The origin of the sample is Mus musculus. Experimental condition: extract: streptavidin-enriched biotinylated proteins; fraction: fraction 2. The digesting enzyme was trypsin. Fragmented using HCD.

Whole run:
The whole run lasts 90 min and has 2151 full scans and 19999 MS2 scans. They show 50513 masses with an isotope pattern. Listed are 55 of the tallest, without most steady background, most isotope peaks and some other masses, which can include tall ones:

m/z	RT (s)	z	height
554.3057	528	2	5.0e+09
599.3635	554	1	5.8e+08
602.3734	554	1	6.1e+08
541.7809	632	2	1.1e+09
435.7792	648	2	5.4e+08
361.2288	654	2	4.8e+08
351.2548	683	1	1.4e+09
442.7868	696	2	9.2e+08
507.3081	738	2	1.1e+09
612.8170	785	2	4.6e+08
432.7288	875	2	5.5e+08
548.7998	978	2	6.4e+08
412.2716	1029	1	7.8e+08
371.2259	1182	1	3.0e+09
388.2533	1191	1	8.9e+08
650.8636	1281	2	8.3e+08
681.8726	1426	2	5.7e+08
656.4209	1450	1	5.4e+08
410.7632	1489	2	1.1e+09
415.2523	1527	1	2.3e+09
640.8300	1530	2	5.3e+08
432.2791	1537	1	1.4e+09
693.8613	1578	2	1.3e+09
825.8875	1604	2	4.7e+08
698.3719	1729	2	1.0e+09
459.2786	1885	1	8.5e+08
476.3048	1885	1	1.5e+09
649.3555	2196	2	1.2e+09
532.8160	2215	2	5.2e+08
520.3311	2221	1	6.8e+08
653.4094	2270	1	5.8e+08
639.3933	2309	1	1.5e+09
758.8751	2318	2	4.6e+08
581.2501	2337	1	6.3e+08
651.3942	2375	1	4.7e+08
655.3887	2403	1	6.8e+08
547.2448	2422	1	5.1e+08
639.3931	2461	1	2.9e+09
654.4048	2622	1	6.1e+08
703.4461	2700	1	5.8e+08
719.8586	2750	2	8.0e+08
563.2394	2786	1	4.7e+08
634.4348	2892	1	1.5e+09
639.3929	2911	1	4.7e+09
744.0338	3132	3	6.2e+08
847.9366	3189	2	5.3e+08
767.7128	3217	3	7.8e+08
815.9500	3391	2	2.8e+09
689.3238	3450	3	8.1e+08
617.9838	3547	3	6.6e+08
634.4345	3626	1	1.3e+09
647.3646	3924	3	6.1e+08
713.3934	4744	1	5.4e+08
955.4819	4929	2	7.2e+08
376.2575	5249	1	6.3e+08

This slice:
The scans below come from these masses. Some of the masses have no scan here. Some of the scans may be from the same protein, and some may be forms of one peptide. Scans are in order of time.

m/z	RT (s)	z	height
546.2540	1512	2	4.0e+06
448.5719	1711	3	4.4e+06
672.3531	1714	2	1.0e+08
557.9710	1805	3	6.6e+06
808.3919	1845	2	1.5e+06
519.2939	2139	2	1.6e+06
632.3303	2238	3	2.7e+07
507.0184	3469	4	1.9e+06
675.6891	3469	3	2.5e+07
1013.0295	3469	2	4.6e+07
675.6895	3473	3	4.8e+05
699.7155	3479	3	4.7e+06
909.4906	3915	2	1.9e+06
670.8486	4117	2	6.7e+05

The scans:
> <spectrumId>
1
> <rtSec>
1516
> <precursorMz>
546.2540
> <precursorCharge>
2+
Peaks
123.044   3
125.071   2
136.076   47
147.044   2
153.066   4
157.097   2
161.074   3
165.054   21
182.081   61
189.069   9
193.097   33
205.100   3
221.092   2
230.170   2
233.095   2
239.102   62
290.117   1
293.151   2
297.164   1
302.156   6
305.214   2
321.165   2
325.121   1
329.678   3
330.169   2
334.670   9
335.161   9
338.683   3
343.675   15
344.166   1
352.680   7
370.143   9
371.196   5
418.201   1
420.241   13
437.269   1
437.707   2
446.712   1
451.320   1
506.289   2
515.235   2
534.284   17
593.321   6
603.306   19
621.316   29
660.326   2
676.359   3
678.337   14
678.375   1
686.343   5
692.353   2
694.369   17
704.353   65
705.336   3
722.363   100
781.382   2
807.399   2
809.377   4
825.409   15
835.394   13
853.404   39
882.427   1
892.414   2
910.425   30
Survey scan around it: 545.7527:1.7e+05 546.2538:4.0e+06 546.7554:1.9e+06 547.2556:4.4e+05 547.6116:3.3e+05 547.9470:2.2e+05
Peak assignments: 182.081 -> y_1+ +Y, 239.102 -> y_2+ +G, 370.143 -> y_3+ +M, 420.241 -> b_1+ +[TMTpro]-D, 534.284 -> b_2+ +N, 621.316 -> b_3+ +S, 722.363 -> b_4+ +T, 853.404 -> b_5+ +M, 910.425 -> b_6+ +G, 221.092 -> y_2-H2O+, 603.306 -> b_3-H2O+, 704.353 -> b_4-H2O+, 705.336 -> b_4-NH3+, 835.394 -> b_5-H2O+, 892.414 -> b_6-H2O+, 506.289 -> a_2+, 593.321 -> a_3+, 694.369 -> a_4+, 825.409 -> a_5+, 882.427 -> a_6+, 161.074 -> int. MG-CO, 189.069 -> int. MG, 205.100 -> int. TM-CO, 233.095 -> int. TM, 290.117 -> int. TMG, 136.076 -> immonium Y, 305.214 -> cleaved tag
Candidate: [TMTpro]-DNSTMGY - confident, 99%
Source protein: Heat shock protein HSP 90-beta (Hsp90ab1, P11499) (or a close relative)

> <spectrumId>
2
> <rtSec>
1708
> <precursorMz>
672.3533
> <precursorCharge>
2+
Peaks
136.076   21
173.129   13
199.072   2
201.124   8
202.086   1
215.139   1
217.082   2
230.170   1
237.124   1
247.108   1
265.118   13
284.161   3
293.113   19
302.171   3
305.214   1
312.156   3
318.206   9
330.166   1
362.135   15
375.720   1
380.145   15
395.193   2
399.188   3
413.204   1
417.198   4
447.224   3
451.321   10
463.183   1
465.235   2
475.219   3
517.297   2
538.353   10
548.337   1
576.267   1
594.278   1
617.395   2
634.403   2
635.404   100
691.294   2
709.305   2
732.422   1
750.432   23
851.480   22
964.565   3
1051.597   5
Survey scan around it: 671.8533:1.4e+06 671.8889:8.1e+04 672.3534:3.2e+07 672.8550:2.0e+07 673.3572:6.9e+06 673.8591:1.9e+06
Peak assignments: 451.321 -> y_1+ +K[TMTpro], 538.353 -> y_2+ +S, 635.404 -> y_3+ +P, 750.432 -> y_4+ +D, 375.720 -> y_4++, 851.480 -> y_5+ +T, 964.565 -> y_6+ +L, 1051.597 -> y_7+ +S, 293.113 -> b_2+ +YE, 380.145 -> b_3+ +S, 594.278 -> b_5+ +LT, 709.305 -> b_6+ +D, 617.395 -> y_3-H2O+, 732.422 -> y_4-H2O+, 517.297 -> y_7-H2O++, 362.135 -> b_3-H2O+, 475.219 -> b_4-H2O+, 576.267 -> b_5-H2O+, 691.294 -> b_6-H2O+, 265.118 -> a_2+, 173.129 -> int. SL-CO, 199.072 -> int. ES-H2O, 201.124 -> int. SL, 215.139 -> int. LT, 217.082 -> int. ES, 284.161 -> int. SLT-H2O, 302.171 -> int. SLT, 312.156 -> int. ESL-H2O, 330.166 -> int. ESL, 417.198 -> int. SLTD, 136.076 -> immonium Y, 305.214 -> cleaved tag
Candidate: YESLTDPSK[TMTpro] - confident, 99%
Source protein: Heat shock protein HSP 90-beta (Hsp90ab1, P11499) (or a close relative)

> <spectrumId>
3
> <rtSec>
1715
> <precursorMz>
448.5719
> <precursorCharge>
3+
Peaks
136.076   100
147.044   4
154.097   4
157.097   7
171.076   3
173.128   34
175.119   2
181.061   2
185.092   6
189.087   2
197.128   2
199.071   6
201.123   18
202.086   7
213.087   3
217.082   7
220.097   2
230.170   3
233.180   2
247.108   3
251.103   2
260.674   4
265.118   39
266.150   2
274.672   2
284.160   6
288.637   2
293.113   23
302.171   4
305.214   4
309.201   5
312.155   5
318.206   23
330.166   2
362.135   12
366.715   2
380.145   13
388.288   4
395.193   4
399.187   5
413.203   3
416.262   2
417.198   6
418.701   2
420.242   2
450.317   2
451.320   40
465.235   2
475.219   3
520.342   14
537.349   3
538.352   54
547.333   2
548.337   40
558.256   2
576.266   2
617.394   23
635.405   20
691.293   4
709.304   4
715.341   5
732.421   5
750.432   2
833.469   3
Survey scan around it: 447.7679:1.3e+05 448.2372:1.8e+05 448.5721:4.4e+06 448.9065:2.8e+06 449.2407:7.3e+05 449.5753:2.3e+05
Same neutral mass as scan 2, in a different charge state and at about the same time. The peaks in common include scan 2's b_2+, b_3+, b_6+, y_1+, y_2+, y_3+ and y_4+.
Peak assignments: 451.320 -> y_1+ +K[TMTpro], 538.352 -> y_2+ +S, 635.405 -> y_3+ +P, 318.206 -> y_3++, 750.432 -> y_4+ +D, 293.113 -> b_2+ +YE, 380.145 -> b_3+ +S, 709.304 -> b_6+ +LTD, 520.342 -> y_2-H2O+, 260.674 -> y_2-H2O++, 617.394 -> y_3-H2O+, 309.201 -> y_3-H2O++, 732.421 -> y_4-H2O+, 366.715 -> y_4-H2O++, 833.469 -> y_5-H2O+, 362.135 -> b_3-H2O+, 475.219 -> b_4-H2O+, 576.266 -> b_5-H2O+, 691.293 -> b_6-H2O+, 265.118 -> a_2+, 157.097 -> int. PS-CO, 173.128 -> int. SL-CO, 185.092 -> int. PS, 189.087 -> int. ES-CO, 199.071 -> int. ES-H2O, 201.123 -> int. SL, 213.087 -> int. DP, 217.082 -> int. ES, 284.160 -> int. SLT-H2O, 302.171 -> int. SLT, 312.155 -> int. ESL-H2O, 330.166 -> int. ESL, 417.198 -> int. SLTD, 136.076 -> immonium Y, 305.214 -> cleaved tag
Candidate: YESLTDPSK[TMTpro] - confident, 99%
Source protein: Heat shock protein HSP 90-beta (Hsp90ab1, P11499) (or a close relative)

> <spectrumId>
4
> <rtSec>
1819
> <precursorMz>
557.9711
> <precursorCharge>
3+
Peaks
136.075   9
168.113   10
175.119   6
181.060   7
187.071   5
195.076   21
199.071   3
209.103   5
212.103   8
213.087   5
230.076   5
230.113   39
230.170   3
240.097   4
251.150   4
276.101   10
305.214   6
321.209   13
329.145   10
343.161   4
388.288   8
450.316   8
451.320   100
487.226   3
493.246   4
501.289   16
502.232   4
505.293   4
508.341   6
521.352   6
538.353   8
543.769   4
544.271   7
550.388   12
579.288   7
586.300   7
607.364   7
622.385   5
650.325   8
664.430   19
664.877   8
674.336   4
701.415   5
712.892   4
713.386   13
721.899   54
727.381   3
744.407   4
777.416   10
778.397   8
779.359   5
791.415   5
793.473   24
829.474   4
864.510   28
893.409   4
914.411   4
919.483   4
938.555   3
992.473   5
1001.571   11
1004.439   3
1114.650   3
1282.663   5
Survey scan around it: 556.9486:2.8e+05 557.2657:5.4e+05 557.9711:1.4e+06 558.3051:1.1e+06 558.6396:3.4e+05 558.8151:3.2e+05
Peak assignments: 451.320 -> y_1+ +K[TMTpro], 550.388 -> y_2+ +V, 664.430 -> y_3+ +N, 793.473 -> y_4+ +E, 864.510 -> y_5+ +A, 1001.571 -> y_6+ +H, 501.289 -> y_6++, 1114.650 -> y_7+ +L, 607.364 -> y_8++ +V, 664.877 -> y_9++ +D, 721.899 -> y_10++ +N, 230.113 -> b_2+ +TQ, 712.892 -> y_10-H2O++, 713.386 -> y_10-NH3++, 777.416 -> y_11-NH3++, 212.103 -> b_2-H2O+, 213.087 -> b_2-NH3+, 209.103 -> int. HA, 230.076 -> int. ND, 251.150 -> int. LH, 329.145 -> int. NDV, 343.161 -> int. ENV, 305.214 -> cleaved tag
Candidate: TQNDVLHAENVK[TMTpro] - confident, 99%
Source protein: Radixin (Rdx, P26043)

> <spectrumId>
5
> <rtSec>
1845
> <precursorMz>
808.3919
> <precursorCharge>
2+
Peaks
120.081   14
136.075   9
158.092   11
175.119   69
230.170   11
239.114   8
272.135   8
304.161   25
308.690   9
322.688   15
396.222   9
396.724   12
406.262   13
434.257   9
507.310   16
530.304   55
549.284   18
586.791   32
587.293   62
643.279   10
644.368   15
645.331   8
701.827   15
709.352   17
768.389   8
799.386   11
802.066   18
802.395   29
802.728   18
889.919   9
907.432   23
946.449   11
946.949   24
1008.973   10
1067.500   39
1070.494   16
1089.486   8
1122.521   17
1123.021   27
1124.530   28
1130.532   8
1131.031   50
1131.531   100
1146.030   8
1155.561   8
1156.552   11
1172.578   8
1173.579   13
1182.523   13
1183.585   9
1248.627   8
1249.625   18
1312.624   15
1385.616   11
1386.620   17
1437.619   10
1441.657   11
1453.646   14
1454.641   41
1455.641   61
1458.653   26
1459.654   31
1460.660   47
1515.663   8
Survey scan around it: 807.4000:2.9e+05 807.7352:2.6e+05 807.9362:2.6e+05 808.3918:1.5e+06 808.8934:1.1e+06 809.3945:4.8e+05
Peak assignments: 175.119 -> y_1+ +R, 304.161 -> y_2+ +E, 709.352 -> y_5+ +YLE, 1067.500 -> y_8+ +QTE, 1182.523 -> y_9+ +D, 434.257 -> b_1+ +[TMTpro]-E, 549.284 -> b_2+ +D, 907.432 -> b_5+ +QTE, 1070.494 -> b_6+ +Y, 1183.585 -> b_7+ +L, 1312.624 -> b_8+ +E, 1441.657 -> b_9+ +E, 158.092 -> y_1-NH3+, 406.262 -> a_1+, 799.386 -> precursor-H2O++, 136.075 -> immonium Y
Candidate: [TMTpro]-EDQTEYLEER - confident, 99%
Source protein: Heat shock protein HSP 90-beta (Hsp90ab1, P11499) (or a close relative)

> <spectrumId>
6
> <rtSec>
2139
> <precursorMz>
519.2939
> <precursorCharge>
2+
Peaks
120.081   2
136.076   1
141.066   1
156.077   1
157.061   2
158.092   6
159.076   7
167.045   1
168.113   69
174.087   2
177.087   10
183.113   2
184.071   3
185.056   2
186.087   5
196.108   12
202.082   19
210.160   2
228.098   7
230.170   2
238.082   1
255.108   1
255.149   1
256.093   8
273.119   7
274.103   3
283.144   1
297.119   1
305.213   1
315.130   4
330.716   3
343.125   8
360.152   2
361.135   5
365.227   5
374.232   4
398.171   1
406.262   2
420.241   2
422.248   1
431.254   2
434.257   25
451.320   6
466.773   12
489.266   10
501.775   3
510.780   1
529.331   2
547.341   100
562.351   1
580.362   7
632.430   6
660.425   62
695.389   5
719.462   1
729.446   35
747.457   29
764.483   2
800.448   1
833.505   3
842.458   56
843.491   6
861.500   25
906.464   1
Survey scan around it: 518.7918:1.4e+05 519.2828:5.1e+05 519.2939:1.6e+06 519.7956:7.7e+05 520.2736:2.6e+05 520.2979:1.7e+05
Peak assignments: 177.087 -> y_2+ +AS, 434.257 -> b_1+ +[TMTpro]-E, 547.341 -> b_2+ +L, 660.425 -> b_3+ +I, 747.457 -> b_4+ +S, 861.500 -> b_5+ +N, 159.076 -> y_2-H2O+, 273.119 -> y_3-H2O+, 274.103 -> y_3-NH3+, 360.152 -> y_4-H2O+, 361.135 -> y_4-NH3+, 529.331 -> b_2-H2O+, 729.446 -> b_4-H2O+, 843.491 -> b_5-H2O+, 406.262 -> a_1+, 632.430 -> a_3+, 719.462 -> a_4+, 833.505 -> a_5+, 510.780 -> precursor-NH3++, 158.092 -> int. NA-CO, 174.087 -> int. SN-CO, 184.071 -> int. SN-H2O, 186.087 -> int. NA, 202.082 -> int. SN, 305.213 -> cleaved tag
Candidate: [TMTpro]-ELISNAS - confident, 98%
Source protein: Heat shock protein HSP 90-beta (Hsp90ab1, P11499) (or a close relative)

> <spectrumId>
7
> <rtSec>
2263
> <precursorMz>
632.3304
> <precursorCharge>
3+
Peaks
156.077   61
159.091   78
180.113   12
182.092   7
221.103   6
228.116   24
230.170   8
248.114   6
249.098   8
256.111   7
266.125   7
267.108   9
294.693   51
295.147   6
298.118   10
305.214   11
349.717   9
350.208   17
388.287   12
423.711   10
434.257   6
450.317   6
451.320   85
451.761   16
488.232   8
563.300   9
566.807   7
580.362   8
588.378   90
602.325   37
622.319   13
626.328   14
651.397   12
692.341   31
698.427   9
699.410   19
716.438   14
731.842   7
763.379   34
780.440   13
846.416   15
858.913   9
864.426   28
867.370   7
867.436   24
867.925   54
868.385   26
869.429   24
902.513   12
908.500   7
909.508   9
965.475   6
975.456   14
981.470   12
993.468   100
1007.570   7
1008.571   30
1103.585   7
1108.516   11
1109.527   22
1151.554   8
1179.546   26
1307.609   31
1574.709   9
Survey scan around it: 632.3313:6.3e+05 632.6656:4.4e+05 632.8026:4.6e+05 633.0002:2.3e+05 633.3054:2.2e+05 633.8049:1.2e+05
Peak assignments: 451.320 -> y_1+ +K[TMTpro], 588.378 -> y_2+ +H, 294.693 -> y_2++, 716.438 -> y_3+ +Q, 902.513 -> y_4+ +W, 451.761 -> y_4++, 566.807 -> y_6++ +TE, 602.325 -> y_7++ +A, 434.257 -> b_1+ +[TMTpro]-E, 563.300 -> b_2+ +E, 692.341 -> b_3+ +E, 763.379 -> b_4+ +A, 864.426 -> b_5+ +T, 993.468 -> b_6+ +E, 1179.546 -> b_7+ +W, 1307.609 -> b_8+ +Q, 698.427 -> y_3-H2O+, 699.410 -> y_3-NH3+, 350.208 -> y_3-NH3++, 846.416 -> b_5-H2O+, 975.456 -> b_6-H2O+, 965.475 -> a_6+, 1151.554 -> a_7+, 626.328 -> precursor-H2O+++, 266.125 -> int. QH, 159.091 -> immonium W, 305.214 -> cleaved tag
Candidate: [TMTpro]-EEEATEWQHK[TMTpro] - confident, 99%
Source protein: Radixin (Rdx, P26043)

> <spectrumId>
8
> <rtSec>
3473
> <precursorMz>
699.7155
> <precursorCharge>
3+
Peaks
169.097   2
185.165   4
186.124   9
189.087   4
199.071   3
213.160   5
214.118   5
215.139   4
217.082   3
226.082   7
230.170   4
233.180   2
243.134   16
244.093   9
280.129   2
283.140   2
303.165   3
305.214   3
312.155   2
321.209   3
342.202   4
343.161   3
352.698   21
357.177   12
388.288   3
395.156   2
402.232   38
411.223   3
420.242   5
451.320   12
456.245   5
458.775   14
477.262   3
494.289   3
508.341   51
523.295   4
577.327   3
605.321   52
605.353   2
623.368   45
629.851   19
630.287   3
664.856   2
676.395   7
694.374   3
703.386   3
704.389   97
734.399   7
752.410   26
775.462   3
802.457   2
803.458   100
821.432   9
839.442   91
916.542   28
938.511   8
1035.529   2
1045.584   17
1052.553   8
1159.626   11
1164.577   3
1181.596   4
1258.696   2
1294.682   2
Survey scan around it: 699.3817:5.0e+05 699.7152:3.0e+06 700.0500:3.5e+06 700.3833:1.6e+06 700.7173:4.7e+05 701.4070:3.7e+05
Peak assignments: 451.320 -> y_1+ +K[TMTpro], 508.341 -> y_2+ +G, 623.368 -> y_3+ +D, 752.410 -> y_4+ +E, 839.442 -> y_5+ +S, 938.511 -> y_6+ +V, 1052.553 -> y_7+ +N, 1181.596 -> y_8+ +E, 1294.682 -> y_9+ +L, 420.242 -> b_1+ +[TMTpro]-D, 477.262 -> b_2+ +G, 605.321 -> b_3+ +Q, 704.389 -> b_4+ +V, 803.458 -> b_5+ +V, 916.542 -> b_6+ +L, 1045.584 -> b_7+ +E, 1159.626 -> b_8+ +N, 1258.696 -> b_9+ +V, 605.353 -> y_3-H2O+, 734.399 -> y_4-H2O+, 821.432 -> y_5-H2O+, 411.223 -> y_5-H2O++, 1035.529 -> y_7-NH3+, 1164.577 -> y_8-NH3+, 577.327 -> a_3+, 676.395 -> a_4+, 775.462 -> a_5+, 185.165 -> int. VL-CO, 186.124 -> int. NV-CO, 189.087 -> int. SE-CO, 199.071 -> int. SE-H2O, 213.160 -> int. VL, 214.118 -> int. NV, 215.139 -> int. LE-CO, 217.082 -> int. SE, 226.082 -> int. EN-H2O, 243.134 -> int. LE, 244.093 -> int. EN, 342.202 -> int. VLE, 343.161 -> int. ENV, 357.177 -> int. LEN, 456.245 -> int. VLEN, 305.214 -> cleaved tag
Candidate: [TMTpro]-DGQVVLENVSEDGK[TMTpro] - confident, 99%
Source protein: N-acylglucosamine 2-epimerase (Renbp, P82343)

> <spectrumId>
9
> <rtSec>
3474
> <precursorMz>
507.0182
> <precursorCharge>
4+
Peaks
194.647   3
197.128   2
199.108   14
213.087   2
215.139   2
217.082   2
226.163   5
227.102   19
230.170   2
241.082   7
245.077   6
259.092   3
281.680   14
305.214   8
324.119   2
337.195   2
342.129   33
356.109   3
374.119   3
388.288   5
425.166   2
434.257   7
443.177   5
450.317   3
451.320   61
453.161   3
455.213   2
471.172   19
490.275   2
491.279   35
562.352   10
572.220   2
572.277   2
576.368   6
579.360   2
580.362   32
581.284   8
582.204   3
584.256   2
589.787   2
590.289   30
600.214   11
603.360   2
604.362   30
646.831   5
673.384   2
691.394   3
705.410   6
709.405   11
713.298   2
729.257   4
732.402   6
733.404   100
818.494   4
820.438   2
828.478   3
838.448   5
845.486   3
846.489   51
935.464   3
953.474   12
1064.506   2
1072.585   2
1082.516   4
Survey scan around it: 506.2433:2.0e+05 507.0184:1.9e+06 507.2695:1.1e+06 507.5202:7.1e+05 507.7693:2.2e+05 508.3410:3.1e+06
Peak assignments: 451.320 -> y_1+ +K[TMTpro], 226.163 -> y_1++, 580.362 -> y_2+ +E, 709.405 -> y_3+ +E, 838.448 -> y_4+ +E, 953.474 -> y_5+ +D, 1082.516 -> y_6+ +E, 590.289 -> y_7++ +P, 646.831 -> y_8++ +L, 434.257 -> b_1+ +[TMTpro]-E, 491.279 -> b_2+ +G, 604.362 -> b_3+ +L, 733.404 -> b_4+ +E, 846.489 -> b_5+ +L, 1072.585 -> b_7+ +PE, 562.352 -> y_2-H2O+, 281.680 -> y_2-H2O++, 691.394 -> y_3-H2O+, 820.438 -> y_4-H2O+, 935.464 -> y_5-H2O+, 1064.506 -> y_6-H2O+, 581.284 -> y_7-H2O++, 828.478 -> b_5-H2O+, 576.368 -> a_3+, 705.410 -> a_4+, 818.494 -> a_5+, 199.108 -> int. PE-CO, 217.082 -> int. ED-CO, 227.102 -> int. PE, 241.082 -> int. EE-H2O, 245.077 -> int. ED, 259.092 -> int. EE, 324.119 -> int. PED-H2O, 342.129 -> int. PED, 356.109 -> int. EDE-H2O, 374.119 -> int. EDE, 455.213 -> int. LPED, 471.172 -> int. PEDE, 600.214 -> int. PEDEE, 729.257 -> int. PEDEEE, 305.214 -> cleaved tag
Candidate: [TMTpro]-EGLELPEDEEEK[TMTpro] - confident, 99%
Source protein: Heat shock protein HSP 90-beta (Hsp90ab1, P11499) (or a close relative)

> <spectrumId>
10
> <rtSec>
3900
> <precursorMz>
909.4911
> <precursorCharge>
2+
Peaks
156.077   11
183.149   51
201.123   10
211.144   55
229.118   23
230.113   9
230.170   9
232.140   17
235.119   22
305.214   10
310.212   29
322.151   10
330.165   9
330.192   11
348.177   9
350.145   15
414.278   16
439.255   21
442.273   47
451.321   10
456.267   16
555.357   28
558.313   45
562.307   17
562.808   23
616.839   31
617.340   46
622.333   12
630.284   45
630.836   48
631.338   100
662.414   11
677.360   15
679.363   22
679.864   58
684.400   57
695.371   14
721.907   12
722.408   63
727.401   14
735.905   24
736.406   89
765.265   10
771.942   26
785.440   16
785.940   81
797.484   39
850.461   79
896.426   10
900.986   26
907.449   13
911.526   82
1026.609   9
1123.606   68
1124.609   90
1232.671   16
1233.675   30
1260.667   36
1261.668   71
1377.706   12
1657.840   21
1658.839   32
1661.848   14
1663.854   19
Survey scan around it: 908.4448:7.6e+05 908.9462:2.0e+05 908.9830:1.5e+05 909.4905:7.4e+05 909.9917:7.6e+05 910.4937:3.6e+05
Peak assignments: 348.177 -> y_3+ +VET, 558.313 -> y_5+ +PI, 695.371 -> y_6+ +H, 907.449 -> y_8+ +PD, 442.273 -> b_1+ +[TMTpro]-H, 555.357 -> b_2+ +L, 684.400 -> b_3+ +E, 797.484 -> b_4+ +I, 911.526 -> b_5+ +N, 1123.606 -> b_7+ +PD, 562.307 -> b_7++, 1260.667 -> b_8+ +H, 630.836 -> b_8++, 679.363 -> b_9++ +P, 735.905 -> b_10++ +I, 785.440 -> b_11++ +V, 330.165 -> y_3-H2O+, 677.360 -> y_6-H2O+, 414.278 -> a_1+, 1232.671 -> a_8+, 310.212 -> int. PIV, 350.145 -> int. PDH, 439.255 -> int. PIVE, 305.214 -> cleaved tag, 562.808 -> b_7++ isotope, 1124.609 -> b_7+ isotope
Candidate: [TMTpro]-HLEINPDHPIVET - confident, 99%
Source protein: Heat shock protein HSP 90-beta (Hsp90ab1, P11499)

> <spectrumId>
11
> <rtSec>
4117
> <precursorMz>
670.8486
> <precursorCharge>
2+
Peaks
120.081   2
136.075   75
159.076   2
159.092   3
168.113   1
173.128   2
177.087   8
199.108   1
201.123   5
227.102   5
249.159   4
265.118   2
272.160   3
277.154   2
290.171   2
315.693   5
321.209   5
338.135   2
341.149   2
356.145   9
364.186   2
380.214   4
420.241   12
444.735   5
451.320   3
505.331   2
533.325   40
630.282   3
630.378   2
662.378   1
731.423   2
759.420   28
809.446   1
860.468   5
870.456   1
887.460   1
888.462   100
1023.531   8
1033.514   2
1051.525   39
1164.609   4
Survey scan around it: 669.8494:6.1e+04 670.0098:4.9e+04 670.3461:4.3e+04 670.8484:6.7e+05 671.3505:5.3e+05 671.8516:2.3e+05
Peak assignments: 177.087 -> y_2+ +SA, 290.171 -> y_3+ +L, 420.241 -> b_1+ +[TMTpro]-D, 533.325 -> b_2+ +L, 630.378 -> b_3+ +P, 759.420 -> b_4+ +E, 888.462 -> b_5+ +E, 1051.525 -> b_6+ +Y, 1164.609 -> b_7+ +L, 159.076 -> y_2-H2O+, 272.160 -> y_3-H2O+, 870.456 -> b_5-H2O+, 1033.514 -> b_6-H2O+, 505.331 -> a_2+, 731.423 -> a_4+, 860.468 -> a_5+, 1023.531 -> a_6+, 173.128 -> int. LS-CO, 199.108 -> int. PE-CO, 201.123 -> int. LS, 227.102 -> int. PE, 249.159 -> int. YL-CO, 277.154 -> int. YL, 338.135 -> int. PEE-H2O, 356.145 -> int. PEE, 364.186 -> int. YLS, 136.075 -> immonium Y
Candidate: [TMTpro]-DLPEEYLSA - confident, 99%
Source protein: Brefeldin A-inhibited guanine nucleotide-exchange protein 1 (Arfgef1, G3X9K3)

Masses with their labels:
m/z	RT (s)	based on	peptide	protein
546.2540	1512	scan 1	[TMTpro]-DNSTMGY	Hsp90ab1 (or a close relative)
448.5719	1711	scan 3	YESLTDPSK[TMTpro]	Hsp90ab1 (or a close relative)
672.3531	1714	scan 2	YESLTDPSK[TMTpro]	Hsp90ab1 (or a close relative)
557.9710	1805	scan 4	TQNDVLHAENVK[TMTpro]	Rdx
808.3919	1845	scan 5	[TMTpro]-EDQTEYLEER	Hsp90ab1 (or a close relative)
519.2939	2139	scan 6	[TMTpro]-ELISNAS	Hsp90ab1 (or a close relative)
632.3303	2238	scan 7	[TMTpro]-EEEATEWQHK[TMTpro]	Rdx
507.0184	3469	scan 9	[TMTpro]-EGLELPEDEEEK[TMTpro]	Hsp90ab1 (or a close relative)
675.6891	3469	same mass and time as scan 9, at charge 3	[TMTpro]-EGLELPEDEEEK[TMTpro]	Hsp90ab1 (or a close relative)
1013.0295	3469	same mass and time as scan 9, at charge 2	[TMTpro]-EGLELPEDEEEK[TMTpro]	Hsp90ab1 (or a close relative)
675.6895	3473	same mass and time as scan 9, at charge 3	[TMTpro]-EGLELPEDEEEK[TMTpro]	Hsp90ab1 (or a close relative)
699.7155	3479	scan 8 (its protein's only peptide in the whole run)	[TMTpro]-DGQVVLENVSEDGK[TMTpro]	Renbp (rests on one peptide)
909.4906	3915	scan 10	[TMTpro]-HLEINPDHPIVET	Hsp90ab1
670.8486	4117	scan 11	[TMTpro]-DLPEEYLSA	Arfgef1

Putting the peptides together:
- Scans 1, 2, 3, 5, 6, 9 and 10: 6 peptides of Heat shock protein HSP 90-beta (Hsp90ab1, P11499). These scans cover residues 42-48, 56-64, 187-196, 539-550, 613-619 and 625-637 of its 724 residues. 5 of the peptides could also come from a close relative.
- Scans 4 and 7: 2 peptides of Radixin (Rdx, P26043). These scans cover residues 439-448 and 545-556 of its 583 residues.